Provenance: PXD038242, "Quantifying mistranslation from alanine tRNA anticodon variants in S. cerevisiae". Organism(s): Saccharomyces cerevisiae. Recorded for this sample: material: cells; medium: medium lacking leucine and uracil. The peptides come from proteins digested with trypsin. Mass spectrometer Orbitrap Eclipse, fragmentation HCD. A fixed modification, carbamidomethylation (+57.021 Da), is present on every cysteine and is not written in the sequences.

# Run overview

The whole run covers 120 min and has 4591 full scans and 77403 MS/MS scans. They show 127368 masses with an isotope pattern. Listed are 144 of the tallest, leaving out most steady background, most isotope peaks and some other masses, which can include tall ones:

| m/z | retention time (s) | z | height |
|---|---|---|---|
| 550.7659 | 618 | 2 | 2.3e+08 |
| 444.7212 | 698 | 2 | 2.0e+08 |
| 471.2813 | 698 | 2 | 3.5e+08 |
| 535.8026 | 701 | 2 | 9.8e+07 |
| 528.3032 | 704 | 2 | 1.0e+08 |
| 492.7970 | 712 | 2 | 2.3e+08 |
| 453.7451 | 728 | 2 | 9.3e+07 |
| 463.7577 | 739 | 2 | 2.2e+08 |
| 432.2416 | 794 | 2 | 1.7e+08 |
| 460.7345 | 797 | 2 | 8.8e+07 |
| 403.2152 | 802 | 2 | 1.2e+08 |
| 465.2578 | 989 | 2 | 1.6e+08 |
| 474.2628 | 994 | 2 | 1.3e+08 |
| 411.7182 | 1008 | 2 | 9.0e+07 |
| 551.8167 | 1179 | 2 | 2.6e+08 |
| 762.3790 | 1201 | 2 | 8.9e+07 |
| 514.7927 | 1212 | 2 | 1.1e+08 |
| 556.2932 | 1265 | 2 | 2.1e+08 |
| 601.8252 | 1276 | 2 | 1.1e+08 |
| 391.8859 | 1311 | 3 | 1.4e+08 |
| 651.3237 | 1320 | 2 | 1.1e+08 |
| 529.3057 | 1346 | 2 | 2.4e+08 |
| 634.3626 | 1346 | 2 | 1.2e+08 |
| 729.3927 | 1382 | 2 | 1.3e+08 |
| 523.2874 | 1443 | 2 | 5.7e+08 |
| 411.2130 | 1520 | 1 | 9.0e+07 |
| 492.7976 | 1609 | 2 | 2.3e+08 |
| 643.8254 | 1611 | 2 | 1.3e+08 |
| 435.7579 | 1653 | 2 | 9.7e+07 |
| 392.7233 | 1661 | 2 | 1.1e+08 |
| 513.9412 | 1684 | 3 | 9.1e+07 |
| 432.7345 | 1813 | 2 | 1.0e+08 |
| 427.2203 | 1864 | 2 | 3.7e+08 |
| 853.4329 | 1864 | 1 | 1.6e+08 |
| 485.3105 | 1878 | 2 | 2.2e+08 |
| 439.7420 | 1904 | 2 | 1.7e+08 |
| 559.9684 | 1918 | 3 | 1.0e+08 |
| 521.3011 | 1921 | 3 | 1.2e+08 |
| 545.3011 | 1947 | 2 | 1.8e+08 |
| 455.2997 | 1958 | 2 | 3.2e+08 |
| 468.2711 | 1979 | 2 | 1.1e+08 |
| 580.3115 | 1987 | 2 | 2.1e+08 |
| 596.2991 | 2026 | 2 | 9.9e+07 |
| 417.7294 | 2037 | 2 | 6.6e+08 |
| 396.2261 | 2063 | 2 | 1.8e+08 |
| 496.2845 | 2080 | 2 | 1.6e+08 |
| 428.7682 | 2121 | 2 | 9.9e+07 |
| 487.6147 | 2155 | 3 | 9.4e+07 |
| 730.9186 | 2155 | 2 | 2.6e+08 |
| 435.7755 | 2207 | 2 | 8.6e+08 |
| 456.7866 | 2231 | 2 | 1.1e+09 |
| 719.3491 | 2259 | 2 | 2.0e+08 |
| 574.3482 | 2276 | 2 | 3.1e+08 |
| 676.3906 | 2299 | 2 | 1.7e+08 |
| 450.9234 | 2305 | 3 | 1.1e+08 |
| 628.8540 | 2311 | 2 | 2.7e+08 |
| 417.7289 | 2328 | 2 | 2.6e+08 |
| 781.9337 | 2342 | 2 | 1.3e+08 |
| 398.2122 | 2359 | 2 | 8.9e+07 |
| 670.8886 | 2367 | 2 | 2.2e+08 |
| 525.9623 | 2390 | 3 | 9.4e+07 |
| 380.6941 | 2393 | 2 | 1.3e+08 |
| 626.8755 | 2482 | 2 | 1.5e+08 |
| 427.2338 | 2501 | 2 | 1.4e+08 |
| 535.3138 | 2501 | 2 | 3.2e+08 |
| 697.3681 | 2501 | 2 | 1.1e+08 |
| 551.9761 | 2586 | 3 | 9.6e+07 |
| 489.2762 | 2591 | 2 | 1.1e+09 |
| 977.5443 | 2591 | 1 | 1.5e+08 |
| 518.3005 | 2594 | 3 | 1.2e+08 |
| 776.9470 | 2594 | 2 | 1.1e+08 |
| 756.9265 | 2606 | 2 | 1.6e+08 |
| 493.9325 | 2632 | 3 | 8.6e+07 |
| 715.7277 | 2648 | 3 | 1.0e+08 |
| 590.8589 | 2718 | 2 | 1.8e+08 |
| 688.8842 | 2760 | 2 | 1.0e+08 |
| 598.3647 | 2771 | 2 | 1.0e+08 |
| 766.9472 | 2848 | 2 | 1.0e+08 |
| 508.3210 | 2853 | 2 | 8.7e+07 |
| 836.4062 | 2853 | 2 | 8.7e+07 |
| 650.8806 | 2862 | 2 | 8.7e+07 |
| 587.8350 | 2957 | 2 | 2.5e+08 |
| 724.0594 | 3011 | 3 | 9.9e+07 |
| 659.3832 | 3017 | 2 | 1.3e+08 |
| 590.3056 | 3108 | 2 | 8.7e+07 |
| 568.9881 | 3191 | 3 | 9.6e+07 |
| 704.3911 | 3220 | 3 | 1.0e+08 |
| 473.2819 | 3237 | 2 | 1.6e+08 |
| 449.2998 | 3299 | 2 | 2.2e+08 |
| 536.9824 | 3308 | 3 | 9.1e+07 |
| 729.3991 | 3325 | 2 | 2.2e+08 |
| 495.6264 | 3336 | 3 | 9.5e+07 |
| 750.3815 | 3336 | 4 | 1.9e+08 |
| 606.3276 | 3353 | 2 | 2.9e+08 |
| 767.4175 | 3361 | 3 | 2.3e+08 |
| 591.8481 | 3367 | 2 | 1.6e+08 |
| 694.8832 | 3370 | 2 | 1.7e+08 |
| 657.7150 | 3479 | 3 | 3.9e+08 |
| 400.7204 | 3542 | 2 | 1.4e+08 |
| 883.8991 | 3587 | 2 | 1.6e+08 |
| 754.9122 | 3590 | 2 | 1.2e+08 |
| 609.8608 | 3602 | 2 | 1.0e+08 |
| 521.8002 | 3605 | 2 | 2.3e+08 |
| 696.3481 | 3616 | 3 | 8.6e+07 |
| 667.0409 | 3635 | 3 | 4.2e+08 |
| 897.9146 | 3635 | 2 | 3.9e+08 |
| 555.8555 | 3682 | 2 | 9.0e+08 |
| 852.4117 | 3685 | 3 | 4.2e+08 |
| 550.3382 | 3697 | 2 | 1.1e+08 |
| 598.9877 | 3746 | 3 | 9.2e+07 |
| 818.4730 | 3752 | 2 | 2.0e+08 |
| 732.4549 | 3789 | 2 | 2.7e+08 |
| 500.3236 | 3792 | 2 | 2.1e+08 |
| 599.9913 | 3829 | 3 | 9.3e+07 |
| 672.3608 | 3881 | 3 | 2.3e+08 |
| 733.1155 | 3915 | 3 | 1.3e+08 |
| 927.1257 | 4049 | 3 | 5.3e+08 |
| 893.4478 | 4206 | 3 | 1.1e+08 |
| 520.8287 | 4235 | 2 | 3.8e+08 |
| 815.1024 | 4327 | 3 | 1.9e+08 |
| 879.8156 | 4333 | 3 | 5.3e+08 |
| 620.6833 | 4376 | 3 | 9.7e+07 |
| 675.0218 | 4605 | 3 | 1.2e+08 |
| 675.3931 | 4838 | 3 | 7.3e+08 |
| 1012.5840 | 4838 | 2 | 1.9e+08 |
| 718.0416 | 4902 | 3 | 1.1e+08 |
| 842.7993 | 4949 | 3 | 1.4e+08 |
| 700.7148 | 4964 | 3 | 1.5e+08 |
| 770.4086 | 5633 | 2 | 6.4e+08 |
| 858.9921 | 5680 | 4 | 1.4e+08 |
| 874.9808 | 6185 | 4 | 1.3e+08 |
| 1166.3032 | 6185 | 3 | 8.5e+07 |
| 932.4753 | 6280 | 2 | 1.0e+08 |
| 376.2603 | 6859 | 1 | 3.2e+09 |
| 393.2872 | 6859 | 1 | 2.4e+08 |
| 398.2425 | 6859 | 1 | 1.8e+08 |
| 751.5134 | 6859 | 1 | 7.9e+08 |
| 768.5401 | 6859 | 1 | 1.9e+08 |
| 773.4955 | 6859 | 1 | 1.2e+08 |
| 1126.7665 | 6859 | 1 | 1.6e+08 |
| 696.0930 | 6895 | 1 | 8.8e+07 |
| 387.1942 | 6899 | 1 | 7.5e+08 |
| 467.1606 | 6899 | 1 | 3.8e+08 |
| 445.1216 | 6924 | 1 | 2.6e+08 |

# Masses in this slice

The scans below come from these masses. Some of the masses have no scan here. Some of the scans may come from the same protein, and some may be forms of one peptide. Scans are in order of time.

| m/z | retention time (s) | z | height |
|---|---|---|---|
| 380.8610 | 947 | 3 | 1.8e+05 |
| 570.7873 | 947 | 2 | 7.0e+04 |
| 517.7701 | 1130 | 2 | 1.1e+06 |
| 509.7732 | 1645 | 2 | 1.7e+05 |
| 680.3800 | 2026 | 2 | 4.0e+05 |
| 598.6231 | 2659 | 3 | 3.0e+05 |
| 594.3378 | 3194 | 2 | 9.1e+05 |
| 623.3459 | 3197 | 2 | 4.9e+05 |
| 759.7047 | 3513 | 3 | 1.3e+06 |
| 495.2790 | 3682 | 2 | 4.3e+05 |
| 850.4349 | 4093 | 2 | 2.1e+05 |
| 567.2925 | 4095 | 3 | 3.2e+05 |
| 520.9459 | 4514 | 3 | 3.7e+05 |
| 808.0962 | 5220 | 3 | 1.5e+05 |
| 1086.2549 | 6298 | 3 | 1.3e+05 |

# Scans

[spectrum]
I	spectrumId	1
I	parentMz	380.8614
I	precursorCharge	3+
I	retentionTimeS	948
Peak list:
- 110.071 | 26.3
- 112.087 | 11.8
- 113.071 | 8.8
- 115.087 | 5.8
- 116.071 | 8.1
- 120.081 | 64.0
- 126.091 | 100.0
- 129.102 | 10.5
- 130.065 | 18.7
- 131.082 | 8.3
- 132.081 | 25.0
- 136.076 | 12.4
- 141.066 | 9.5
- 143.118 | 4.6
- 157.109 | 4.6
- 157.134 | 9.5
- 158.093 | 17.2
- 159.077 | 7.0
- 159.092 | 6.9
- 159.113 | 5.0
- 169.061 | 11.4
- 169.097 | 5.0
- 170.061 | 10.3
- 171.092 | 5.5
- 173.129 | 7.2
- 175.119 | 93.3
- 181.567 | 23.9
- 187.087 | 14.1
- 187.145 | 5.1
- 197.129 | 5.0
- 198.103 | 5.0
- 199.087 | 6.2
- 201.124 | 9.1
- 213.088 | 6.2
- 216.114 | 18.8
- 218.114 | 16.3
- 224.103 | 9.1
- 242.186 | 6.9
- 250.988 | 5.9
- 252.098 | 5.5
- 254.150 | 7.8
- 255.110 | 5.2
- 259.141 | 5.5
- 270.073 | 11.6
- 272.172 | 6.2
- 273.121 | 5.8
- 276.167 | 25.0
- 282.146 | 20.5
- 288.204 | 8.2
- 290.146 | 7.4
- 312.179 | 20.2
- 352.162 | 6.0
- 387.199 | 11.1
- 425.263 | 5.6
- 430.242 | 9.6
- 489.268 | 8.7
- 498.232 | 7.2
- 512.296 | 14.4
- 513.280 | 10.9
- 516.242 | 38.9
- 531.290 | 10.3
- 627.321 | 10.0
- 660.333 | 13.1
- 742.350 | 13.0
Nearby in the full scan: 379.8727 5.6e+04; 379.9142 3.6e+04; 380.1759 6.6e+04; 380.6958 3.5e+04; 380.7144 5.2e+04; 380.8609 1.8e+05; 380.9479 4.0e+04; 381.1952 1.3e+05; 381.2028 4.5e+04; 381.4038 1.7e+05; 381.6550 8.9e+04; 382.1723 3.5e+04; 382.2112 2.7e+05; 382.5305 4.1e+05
Likeliest peptide: EK[Acetyl]VDDSIHR [very strong, 99%]
Protein: DNA mismatch repair protein MLH1 (MLH1, P38920)
Peak labels: 175.119 is y1, 312.179 is y2, 425.263 is y3, 512.296 is y4, 627.321 is y5, 742.350 is y6, 157.109 is y1-H2O, 158.093 is y1-NH3, 282.146 is b2-H2O, 110.071 is imm(H), 112.087 is imm(R-NH3), 126.091 is imm(K(ac)-NH3), 143.118 is imm(K(ac))

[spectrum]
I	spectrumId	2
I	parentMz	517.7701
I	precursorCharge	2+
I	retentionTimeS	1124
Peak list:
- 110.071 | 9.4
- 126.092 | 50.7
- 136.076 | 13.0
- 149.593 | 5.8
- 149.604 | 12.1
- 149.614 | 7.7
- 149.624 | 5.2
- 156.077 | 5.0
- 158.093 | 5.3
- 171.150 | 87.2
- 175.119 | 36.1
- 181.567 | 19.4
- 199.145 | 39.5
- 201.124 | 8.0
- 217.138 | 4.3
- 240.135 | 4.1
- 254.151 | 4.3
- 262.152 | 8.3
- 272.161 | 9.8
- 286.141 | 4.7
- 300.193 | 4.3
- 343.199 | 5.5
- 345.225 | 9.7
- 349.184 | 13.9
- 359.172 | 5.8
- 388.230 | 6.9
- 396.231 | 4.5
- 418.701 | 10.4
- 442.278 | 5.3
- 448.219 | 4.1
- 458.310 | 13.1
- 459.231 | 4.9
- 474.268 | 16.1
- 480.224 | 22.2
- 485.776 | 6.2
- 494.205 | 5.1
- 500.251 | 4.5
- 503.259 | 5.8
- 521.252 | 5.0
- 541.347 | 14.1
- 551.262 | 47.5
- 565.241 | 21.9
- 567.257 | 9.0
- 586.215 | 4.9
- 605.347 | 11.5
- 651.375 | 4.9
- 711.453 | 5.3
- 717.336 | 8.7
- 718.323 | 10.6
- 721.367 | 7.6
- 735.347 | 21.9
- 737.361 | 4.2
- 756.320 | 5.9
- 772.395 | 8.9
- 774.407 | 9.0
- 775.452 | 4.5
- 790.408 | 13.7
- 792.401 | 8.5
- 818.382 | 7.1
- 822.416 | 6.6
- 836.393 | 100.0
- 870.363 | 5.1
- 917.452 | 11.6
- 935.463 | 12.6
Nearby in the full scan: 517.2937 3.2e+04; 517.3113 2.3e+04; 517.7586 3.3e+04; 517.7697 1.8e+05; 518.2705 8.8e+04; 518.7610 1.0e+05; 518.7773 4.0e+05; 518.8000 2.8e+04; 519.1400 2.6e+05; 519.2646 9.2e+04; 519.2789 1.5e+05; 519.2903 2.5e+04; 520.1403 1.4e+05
Likeliest peptide: DGSK[Acetyl]M[Oxidation]LK[Acetyl]R [weak, 40%]; alternatively something else [weak, 60%]
Protein: 26S proteasome regulatory subunit RPN14 (RPN14, P53196), if the peptide is right
Peak labels: 175.119 is y1, 345.225 is y2, 458.310 is y3, 605.347 is y4, 775.452 is y5, 388.230 is y5++, 158.093 is y1-NH3, 541.347 is y4-CH4SO, 711.453 is y5-CH4SO, 126.092 is imm(K(ac)-NH3)

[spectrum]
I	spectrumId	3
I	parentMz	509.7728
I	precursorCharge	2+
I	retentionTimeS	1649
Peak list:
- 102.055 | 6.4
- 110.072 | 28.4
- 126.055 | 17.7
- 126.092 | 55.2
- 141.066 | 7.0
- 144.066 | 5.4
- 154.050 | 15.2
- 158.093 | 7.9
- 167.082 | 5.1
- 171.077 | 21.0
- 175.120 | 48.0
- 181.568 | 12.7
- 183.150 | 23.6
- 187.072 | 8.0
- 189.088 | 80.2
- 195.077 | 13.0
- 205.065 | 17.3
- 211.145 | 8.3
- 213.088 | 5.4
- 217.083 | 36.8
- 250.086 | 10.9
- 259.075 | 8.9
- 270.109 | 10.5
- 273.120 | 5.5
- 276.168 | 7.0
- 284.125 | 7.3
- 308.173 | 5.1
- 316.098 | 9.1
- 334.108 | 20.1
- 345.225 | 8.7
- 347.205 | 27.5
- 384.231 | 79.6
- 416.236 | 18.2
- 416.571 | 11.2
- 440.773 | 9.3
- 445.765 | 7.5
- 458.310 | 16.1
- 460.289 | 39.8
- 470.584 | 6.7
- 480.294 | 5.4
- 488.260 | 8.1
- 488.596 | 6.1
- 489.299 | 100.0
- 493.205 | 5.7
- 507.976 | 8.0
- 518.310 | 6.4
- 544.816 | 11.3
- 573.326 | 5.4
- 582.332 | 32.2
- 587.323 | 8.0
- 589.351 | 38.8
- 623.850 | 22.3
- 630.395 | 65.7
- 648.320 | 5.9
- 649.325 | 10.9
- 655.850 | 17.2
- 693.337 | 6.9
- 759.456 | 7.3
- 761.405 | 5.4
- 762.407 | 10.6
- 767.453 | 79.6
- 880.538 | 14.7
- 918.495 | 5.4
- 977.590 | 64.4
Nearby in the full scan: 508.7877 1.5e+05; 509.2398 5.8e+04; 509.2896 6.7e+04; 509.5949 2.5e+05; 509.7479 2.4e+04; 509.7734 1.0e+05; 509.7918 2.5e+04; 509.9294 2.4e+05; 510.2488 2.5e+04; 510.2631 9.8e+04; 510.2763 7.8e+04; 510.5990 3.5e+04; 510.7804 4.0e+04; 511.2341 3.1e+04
Likeliest peptide: DGSK[Acetyl]MLK[Acetyl]R [weak, 40%]; alternatively something else [weak, 60%]
Protein: 26S proteasome regulatory subunit RPN14 (RPN14, P53196), if the peptide is right
Peak labels: 175.120 is y1, 345.225 is y2, 458.310 is y3, 589.351 is y4, 759.456 is y5, 158.093 is y1-NH3, 126.092 is imm(K(ac)-NH3)

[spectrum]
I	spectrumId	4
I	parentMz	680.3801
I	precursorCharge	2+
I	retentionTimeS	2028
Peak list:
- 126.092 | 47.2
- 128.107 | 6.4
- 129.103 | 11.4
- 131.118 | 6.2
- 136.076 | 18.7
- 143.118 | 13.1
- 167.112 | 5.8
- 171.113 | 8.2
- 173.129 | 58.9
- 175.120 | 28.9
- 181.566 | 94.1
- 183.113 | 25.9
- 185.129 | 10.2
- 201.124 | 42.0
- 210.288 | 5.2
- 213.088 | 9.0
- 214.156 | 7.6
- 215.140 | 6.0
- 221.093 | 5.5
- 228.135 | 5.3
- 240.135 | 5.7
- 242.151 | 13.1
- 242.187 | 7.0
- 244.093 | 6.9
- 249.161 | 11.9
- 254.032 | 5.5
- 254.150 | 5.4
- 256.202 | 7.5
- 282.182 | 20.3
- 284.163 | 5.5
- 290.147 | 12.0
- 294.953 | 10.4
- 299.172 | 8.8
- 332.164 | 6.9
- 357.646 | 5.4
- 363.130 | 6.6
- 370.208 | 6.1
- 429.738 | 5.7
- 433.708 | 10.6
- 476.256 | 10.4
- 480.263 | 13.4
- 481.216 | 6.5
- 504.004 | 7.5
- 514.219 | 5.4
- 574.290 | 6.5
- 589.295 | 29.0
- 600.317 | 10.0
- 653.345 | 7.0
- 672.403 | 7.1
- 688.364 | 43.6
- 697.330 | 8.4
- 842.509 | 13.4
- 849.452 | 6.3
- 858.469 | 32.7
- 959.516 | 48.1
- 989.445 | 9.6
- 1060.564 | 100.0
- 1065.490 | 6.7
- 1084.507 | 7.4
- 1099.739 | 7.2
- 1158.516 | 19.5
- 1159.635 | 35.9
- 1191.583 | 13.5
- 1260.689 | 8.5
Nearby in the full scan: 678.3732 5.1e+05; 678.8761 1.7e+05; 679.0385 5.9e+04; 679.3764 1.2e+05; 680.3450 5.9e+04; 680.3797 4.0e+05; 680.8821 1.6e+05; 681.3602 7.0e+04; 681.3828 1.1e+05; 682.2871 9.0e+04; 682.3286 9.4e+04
Likeliest peptide: VTVTTK[Acetyl]VK[Acetyl]EDR [strong, 90%]
Protein: DNA mismatch repair protein MLH1 (MLH1, P38920)
Peak labels: 175.120 is y1, 290.147 is y2, 589.295 is y4, 688.364 is y5, 858.469 is y6, 429.738 is y6++, 959.516 is y7, 480.263 is y7++, 1060.564 is y8, 1159.635 is y9, 1260.689 is y10, 201.124 is b2, 183.113 is b2-H2O, 282.182 is b3-H2O, 173.129 is a2, 126.092 is imm(K(ac)-NH3), 143.118 is imm(K(ac))

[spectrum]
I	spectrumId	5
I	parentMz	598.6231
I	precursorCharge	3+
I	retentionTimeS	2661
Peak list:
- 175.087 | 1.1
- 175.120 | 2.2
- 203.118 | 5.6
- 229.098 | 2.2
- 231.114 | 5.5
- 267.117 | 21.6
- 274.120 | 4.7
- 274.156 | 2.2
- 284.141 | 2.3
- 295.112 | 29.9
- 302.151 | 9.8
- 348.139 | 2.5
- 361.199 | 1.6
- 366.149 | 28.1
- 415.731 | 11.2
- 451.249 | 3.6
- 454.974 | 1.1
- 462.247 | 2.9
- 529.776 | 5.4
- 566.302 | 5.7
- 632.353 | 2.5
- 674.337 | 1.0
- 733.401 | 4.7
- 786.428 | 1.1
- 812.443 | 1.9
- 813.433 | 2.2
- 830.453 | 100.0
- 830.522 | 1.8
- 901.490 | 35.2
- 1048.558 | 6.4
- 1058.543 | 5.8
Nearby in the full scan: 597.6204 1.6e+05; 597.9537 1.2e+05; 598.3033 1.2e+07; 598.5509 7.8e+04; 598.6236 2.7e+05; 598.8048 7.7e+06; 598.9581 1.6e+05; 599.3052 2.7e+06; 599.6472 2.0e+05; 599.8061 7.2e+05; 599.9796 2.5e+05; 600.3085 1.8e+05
Likeliest peptide: LWECGTGTTIHTFNR isolated at M+1 [weak, 55%]; alternatively something else [weak, 45%]
Protein: 26S proteasome regulatory subunit RPN14 (RPN14, P53196), if the peptide is right
Peak labels: 175.120 is y1, 674.337 is y5

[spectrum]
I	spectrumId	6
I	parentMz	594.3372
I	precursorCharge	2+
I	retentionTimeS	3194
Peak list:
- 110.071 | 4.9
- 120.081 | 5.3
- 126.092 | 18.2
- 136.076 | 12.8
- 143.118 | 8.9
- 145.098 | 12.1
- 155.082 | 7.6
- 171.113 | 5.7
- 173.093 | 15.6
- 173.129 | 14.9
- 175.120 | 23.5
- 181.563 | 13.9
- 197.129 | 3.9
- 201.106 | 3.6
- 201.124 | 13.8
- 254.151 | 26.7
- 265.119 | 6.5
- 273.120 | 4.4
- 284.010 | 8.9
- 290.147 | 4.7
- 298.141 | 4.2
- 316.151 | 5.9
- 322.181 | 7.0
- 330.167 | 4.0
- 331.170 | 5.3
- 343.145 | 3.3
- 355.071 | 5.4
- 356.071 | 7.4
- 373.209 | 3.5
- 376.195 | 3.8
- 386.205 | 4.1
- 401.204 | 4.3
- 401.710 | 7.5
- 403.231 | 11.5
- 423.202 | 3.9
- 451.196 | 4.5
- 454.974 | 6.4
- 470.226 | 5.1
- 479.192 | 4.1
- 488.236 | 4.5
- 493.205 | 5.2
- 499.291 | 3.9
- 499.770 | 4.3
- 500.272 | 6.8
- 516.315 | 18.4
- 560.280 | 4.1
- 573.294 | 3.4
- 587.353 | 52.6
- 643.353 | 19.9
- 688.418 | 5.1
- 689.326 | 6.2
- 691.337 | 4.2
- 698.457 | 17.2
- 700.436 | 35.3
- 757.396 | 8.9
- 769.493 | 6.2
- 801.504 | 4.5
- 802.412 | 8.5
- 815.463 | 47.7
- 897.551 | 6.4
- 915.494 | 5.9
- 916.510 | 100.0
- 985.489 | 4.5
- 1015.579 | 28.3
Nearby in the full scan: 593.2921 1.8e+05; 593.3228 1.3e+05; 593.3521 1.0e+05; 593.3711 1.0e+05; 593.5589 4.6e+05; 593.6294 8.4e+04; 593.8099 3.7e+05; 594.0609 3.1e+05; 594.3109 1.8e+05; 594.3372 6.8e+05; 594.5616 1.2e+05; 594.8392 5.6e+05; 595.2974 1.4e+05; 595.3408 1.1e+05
Likeliest peptide: ATVTDIAIIDR [very strong, 99%]
Protein: 26S proteasome regulatory subunit RPN14 (RPN14, P53196)
Peak labels: 175.120 is y1, 290.147 is y2, 403.231 is y3, 516.315 is y4, 587.353 is y5, 700.436 is y6, 815.463 is y7, 916.510 is y8, 1015.579 is y9, 173.093 is b2, 373.209 is b4, 488.236 is b5, 273.120 is y2-NH3, 386.205 is y3-NH3, 499.291 is y4-NH3, 155.082 is b2-H2O, 254.151 is b3-H2O, 470.226 is b5-H2O, 145.098 is a2, 173.129 is TV-CO internal, 201.124 is TV internal, 298.141 is VTD-H2O internal, 316.151 is VTD internal, 330.167 is TDI internal, 401.204 is TDIA internal

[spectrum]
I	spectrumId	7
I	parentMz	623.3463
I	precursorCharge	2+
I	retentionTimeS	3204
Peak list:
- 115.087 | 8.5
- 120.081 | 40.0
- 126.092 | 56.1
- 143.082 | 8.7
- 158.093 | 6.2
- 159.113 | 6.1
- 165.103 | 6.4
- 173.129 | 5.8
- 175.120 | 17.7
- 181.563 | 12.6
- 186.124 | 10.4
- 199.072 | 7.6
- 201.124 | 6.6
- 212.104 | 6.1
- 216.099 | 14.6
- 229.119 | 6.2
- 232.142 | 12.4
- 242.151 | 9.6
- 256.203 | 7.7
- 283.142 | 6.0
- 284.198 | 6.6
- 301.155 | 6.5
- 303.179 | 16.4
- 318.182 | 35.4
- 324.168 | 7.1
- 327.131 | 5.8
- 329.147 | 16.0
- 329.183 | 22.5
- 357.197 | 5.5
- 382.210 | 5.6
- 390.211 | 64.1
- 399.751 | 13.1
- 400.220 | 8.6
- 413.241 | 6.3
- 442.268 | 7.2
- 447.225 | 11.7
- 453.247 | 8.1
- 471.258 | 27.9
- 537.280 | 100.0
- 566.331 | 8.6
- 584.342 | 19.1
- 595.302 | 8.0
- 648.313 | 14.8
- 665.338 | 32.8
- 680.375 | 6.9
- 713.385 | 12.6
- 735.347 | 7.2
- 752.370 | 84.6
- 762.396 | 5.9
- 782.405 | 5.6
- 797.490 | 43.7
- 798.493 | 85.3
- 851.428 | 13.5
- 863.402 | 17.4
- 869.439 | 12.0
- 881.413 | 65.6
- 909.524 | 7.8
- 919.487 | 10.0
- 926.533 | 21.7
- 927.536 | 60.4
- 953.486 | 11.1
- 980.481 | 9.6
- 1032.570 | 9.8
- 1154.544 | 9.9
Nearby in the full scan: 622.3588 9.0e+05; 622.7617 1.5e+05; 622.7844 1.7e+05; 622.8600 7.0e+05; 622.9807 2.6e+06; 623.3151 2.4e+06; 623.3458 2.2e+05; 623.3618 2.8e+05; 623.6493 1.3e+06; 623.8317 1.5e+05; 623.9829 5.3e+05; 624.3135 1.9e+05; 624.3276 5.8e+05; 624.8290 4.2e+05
Likeliest peptide: NVLSASLDGTIR [weak, 55%]; alternatively something else [weak, 45%]
Protein: 26S proteasome regulatory subunit RPN14 (RPN14, P53196), if the peptide is right
Peak labels: 175.120 is y1, 919.487 is y9, 1032.570 is y10, 566.331 is y11++, 158.093 is y1-NH3, 329.183 is y6-NH3++, 782.405 is b8-H2O, 186.124 is a2

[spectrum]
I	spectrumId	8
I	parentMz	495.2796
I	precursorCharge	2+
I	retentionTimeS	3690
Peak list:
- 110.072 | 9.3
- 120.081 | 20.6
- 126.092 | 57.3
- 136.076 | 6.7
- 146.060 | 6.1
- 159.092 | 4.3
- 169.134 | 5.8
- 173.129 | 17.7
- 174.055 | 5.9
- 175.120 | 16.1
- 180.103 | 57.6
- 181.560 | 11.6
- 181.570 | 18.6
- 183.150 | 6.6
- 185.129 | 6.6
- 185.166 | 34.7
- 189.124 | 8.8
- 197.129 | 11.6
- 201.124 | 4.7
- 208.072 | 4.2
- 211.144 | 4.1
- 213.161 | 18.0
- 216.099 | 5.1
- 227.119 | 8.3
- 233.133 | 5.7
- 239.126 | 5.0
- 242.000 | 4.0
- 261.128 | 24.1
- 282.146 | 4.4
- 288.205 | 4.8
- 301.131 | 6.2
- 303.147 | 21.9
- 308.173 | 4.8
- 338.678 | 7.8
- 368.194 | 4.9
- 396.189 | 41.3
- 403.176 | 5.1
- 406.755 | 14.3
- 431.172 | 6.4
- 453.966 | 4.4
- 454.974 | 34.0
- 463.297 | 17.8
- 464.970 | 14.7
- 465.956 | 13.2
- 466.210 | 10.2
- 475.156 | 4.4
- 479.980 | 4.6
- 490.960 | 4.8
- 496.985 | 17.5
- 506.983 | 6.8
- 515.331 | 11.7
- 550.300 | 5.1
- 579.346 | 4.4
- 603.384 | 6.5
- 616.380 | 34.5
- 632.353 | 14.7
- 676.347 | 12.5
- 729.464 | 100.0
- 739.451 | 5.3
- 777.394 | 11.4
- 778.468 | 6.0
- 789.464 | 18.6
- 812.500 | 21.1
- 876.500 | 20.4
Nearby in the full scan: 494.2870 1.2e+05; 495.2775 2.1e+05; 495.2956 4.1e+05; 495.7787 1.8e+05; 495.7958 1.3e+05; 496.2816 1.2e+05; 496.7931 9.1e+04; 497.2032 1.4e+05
Likeliest peptide: LVTCDLLR [strong, 90%]
Protein: DNA mismatch repair protein MLH1 (MLH1, P38920)
Peak labels: 175.120 is y1, 288.205 is y2, 676.347 is y5, 338.678 is y5++, 777.394 is y6, 213.161 is b2, 185.166 is a2

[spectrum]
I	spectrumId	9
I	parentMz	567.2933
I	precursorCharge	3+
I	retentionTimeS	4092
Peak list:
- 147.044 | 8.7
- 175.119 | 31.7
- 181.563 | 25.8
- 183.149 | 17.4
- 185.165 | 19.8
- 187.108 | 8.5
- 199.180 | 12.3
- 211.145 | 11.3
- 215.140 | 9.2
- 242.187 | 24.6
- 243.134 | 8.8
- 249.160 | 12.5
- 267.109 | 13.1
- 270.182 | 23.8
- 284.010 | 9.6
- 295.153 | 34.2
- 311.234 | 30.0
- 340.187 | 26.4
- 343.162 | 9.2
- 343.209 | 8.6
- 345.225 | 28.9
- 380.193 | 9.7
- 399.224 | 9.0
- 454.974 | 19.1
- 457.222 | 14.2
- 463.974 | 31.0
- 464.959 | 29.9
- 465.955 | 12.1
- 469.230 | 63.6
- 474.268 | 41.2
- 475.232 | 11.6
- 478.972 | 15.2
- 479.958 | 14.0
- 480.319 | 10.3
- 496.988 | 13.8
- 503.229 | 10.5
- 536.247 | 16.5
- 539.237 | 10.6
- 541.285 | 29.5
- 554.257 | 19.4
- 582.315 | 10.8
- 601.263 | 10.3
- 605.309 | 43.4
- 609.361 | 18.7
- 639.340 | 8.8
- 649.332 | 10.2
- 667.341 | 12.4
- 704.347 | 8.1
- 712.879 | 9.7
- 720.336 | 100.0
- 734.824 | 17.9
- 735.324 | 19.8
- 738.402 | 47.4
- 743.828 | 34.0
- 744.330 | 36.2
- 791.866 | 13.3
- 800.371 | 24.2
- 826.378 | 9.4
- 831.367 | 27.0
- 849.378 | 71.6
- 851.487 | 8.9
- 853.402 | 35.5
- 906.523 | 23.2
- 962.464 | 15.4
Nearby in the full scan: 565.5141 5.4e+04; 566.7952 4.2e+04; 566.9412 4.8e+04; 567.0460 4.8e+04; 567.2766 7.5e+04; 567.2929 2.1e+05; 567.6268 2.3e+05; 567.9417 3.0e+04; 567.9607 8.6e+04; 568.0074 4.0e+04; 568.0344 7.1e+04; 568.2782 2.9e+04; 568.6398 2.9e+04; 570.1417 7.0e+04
Likeliest peptide: K[Acetyl]VPLEELEDMEK[Acetyl]R [strong, 90%]
Protein: UPF0303 protein YBR137W (YBR137W, P38276)
Peak labels: 175.119 is y1, 345.225 is y2, 474.268 is y3, 605.309 is y4, 720.336 is y5, 849.378 is y6, 962.464 is y7, 270.182 is b2, 480.319 is b4, 609.361 is b5, 738.402 is b6, 851.487 is b7, 831.367 is y6-H2O, 242.187 is a2, 340.187 is PLE internal, 469.230 is PLEE internal, 582.315 is PLEEL internal

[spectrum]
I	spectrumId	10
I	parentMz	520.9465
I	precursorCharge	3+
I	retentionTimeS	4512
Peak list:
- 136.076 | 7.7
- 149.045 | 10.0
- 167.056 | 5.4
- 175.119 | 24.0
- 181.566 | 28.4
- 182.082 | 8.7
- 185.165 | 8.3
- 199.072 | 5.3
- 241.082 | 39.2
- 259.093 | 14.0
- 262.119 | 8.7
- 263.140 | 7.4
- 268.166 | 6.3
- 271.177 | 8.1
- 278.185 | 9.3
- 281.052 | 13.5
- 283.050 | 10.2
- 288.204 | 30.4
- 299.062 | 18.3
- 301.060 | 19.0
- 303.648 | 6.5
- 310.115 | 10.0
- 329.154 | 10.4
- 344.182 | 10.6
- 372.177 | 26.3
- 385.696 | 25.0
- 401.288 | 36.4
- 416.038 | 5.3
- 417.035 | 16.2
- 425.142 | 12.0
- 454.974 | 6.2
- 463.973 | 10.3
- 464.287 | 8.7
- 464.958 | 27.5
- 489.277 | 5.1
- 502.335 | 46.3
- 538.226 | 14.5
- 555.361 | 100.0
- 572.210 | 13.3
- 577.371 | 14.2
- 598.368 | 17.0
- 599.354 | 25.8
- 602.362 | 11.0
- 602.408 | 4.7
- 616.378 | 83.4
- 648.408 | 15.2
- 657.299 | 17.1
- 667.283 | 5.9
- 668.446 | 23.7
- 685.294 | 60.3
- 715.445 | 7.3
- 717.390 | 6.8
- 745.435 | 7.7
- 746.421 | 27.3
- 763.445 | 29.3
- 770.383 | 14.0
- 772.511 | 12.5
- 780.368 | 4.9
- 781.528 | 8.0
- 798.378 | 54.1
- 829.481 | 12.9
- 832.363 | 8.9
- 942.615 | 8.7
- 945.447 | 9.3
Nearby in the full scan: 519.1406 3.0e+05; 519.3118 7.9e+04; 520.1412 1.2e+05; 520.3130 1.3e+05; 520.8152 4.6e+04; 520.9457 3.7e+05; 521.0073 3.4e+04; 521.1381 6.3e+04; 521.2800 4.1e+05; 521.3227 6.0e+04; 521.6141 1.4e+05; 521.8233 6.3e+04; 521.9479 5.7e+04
Likeliest peptide: LDGHDFLFNTIIR [very strong, 99%]
Protein: 26S proteasome regulatory subunit RPN14 (RPN14, P53196)
Peak labels: 175.119 is y1, 288.204 is y2, 401.288 is y3, 502.335 is y4, 616.378 is y5, 763.445 is y6, 538.226 is b5, 685.294 is b6, 798.378 is b7, 945.447 is b8, 271.177 is y2-NH3, 598.368 is y5-H2O, 599.354 is y5-NH3, 745.435 is y6-H2O, 746.421 is y6-NH3, 667.283 is b6-H2O, 780.368 is b7-H2O, 657.299 is a6, 770.383 is a7, 262.119 is FN internal, 310.115 is DGH internal, 425.142 is DGHD internal

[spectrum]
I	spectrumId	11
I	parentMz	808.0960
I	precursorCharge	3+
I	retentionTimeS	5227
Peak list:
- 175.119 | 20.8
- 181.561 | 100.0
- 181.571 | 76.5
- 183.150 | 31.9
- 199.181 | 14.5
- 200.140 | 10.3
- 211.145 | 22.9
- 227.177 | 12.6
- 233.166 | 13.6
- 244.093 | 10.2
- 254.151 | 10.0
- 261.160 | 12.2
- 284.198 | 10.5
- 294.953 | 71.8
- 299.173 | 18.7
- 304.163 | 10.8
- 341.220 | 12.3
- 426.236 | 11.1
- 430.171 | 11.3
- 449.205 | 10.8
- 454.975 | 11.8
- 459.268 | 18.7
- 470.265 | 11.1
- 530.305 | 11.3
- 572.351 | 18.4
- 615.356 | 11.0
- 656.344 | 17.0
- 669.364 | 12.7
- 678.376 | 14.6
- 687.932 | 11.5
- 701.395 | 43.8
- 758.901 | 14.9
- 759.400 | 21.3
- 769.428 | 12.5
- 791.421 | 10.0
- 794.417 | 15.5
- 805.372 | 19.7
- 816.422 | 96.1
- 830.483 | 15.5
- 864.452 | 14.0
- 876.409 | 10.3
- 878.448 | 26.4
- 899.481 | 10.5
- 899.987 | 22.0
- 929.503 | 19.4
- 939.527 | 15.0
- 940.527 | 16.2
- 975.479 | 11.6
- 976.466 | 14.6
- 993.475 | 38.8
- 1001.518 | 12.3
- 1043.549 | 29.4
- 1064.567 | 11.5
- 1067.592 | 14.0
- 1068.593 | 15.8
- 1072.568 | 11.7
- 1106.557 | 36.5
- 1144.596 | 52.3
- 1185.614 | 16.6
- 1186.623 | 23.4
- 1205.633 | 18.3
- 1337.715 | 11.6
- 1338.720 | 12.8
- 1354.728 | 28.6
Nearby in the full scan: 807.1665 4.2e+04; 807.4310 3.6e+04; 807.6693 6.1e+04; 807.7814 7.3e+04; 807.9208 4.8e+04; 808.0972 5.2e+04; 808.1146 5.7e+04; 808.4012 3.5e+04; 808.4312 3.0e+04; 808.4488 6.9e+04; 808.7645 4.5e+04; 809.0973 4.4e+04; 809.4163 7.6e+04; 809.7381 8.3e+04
Likeliest peptide: FILGTTEGDIK[Acetyl]VLDSNFNLQR [strong, 90%]
Protein: 26S proteasome regulatory subunit RPN14 (RPN14, P53196)
Peak labels: 175.119 is y1, 530.305 is y4, 791.421 is y6, 878.448 is y7, 993.475 is y8, 1106.557 is y9, 1205.633 is y10, 261.160 is b2, 816.422 is b15++, 975.479 is y8-H2O, 1072.568 is y19-H2O++, 615.356 is b6-H2O, 864.452 is b16-H2O++, 233.166 is a2, 284.198 is ILG internal

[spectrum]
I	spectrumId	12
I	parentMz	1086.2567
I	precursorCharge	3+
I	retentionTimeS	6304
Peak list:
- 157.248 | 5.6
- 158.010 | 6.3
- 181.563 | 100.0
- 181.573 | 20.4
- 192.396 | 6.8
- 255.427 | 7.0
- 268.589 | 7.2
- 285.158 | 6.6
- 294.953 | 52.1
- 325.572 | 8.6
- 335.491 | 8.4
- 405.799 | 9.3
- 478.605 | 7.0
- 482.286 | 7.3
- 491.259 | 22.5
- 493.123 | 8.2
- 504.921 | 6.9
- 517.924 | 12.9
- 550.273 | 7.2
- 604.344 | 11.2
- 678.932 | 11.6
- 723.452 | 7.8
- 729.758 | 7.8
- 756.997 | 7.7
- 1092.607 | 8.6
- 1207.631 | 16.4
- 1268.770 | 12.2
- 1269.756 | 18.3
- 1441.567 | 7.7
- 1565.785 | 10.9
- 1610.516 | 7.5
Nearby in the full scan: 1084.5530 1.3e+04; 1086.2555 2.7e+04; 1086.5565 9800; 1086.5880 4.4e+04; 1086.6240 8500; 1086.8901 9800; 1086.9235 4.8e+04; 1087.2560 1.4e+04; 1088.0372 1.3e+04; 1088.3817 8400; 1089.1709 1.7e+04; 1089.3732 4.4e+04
Likeliest peptide: none found

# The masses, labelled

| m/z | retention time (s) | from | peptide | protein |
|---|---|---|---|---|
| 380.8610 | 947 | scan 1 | EK[Acetyl]VDDSIHR | MLH1 |
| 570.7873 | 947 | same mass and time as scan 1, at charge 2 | EK[Acetyl]VDDSIHR | MLH1 |
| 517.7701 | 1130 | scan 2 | DGSK[Acetyl]M[Oxidation]LK[Acetyl]R (only a guess) | RPN14, if the peptide is right |
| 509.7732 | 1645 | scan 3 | DGSK[Acetyl]MLK[Acetyl]R (only a guess) | RPN14, if the peptide is right |
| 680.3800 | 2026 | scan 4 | VTVTTK[Acetyl]VK[Acetyl]EDR | MLH1 |
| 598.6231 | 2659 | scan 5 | LWECGTGTTIHTFNR isolated at M+1 (uncertain) | RPN14, if the peptide is right |
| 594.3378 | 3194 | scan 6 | ATVTDIAIIDR | RPN14 |
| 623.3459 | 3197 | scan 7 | NVLSASLDGTIR (uncertain) | RPN14, if the peptide is right |
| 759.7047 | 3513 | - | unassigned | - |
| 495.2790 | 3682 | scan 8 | LVTCDLLR | MLH1 |
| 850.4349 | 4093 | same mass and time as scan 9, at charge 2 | K[Acetyl]VPLEELEDMEK[Acetyl]R | YBR137W |
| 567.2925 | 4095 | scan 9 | K[Acetyl]VPLEELEDMEK[Acetyl]R | YBR137W |
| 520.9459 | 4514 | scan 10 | LDGHDFLFNTIIR | RPN14 |
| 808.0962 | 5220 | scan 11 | FILGTTEGDIK[Acetyl]VLDSNFNLQR | RPN14 |
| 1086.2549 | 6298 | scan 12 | unassigned | - |

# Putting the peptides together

- Scans 1, 4 and 8: 3 peptides of DNA mismatch repair protein MLH1 (MLH1, P38920). These scans cover residues 110-120, 266-273 and 519-527 of its 769 residues.
- Scans 6, 10 and 11: 3 peptides of 26S proteasome regulatory subunit RPN14 (RPN14, P53196). These scans cover residues 73-85, 109-129 and 179-189 of its 417 residues. Scans 2, 3, 5 and 7 may belong here too.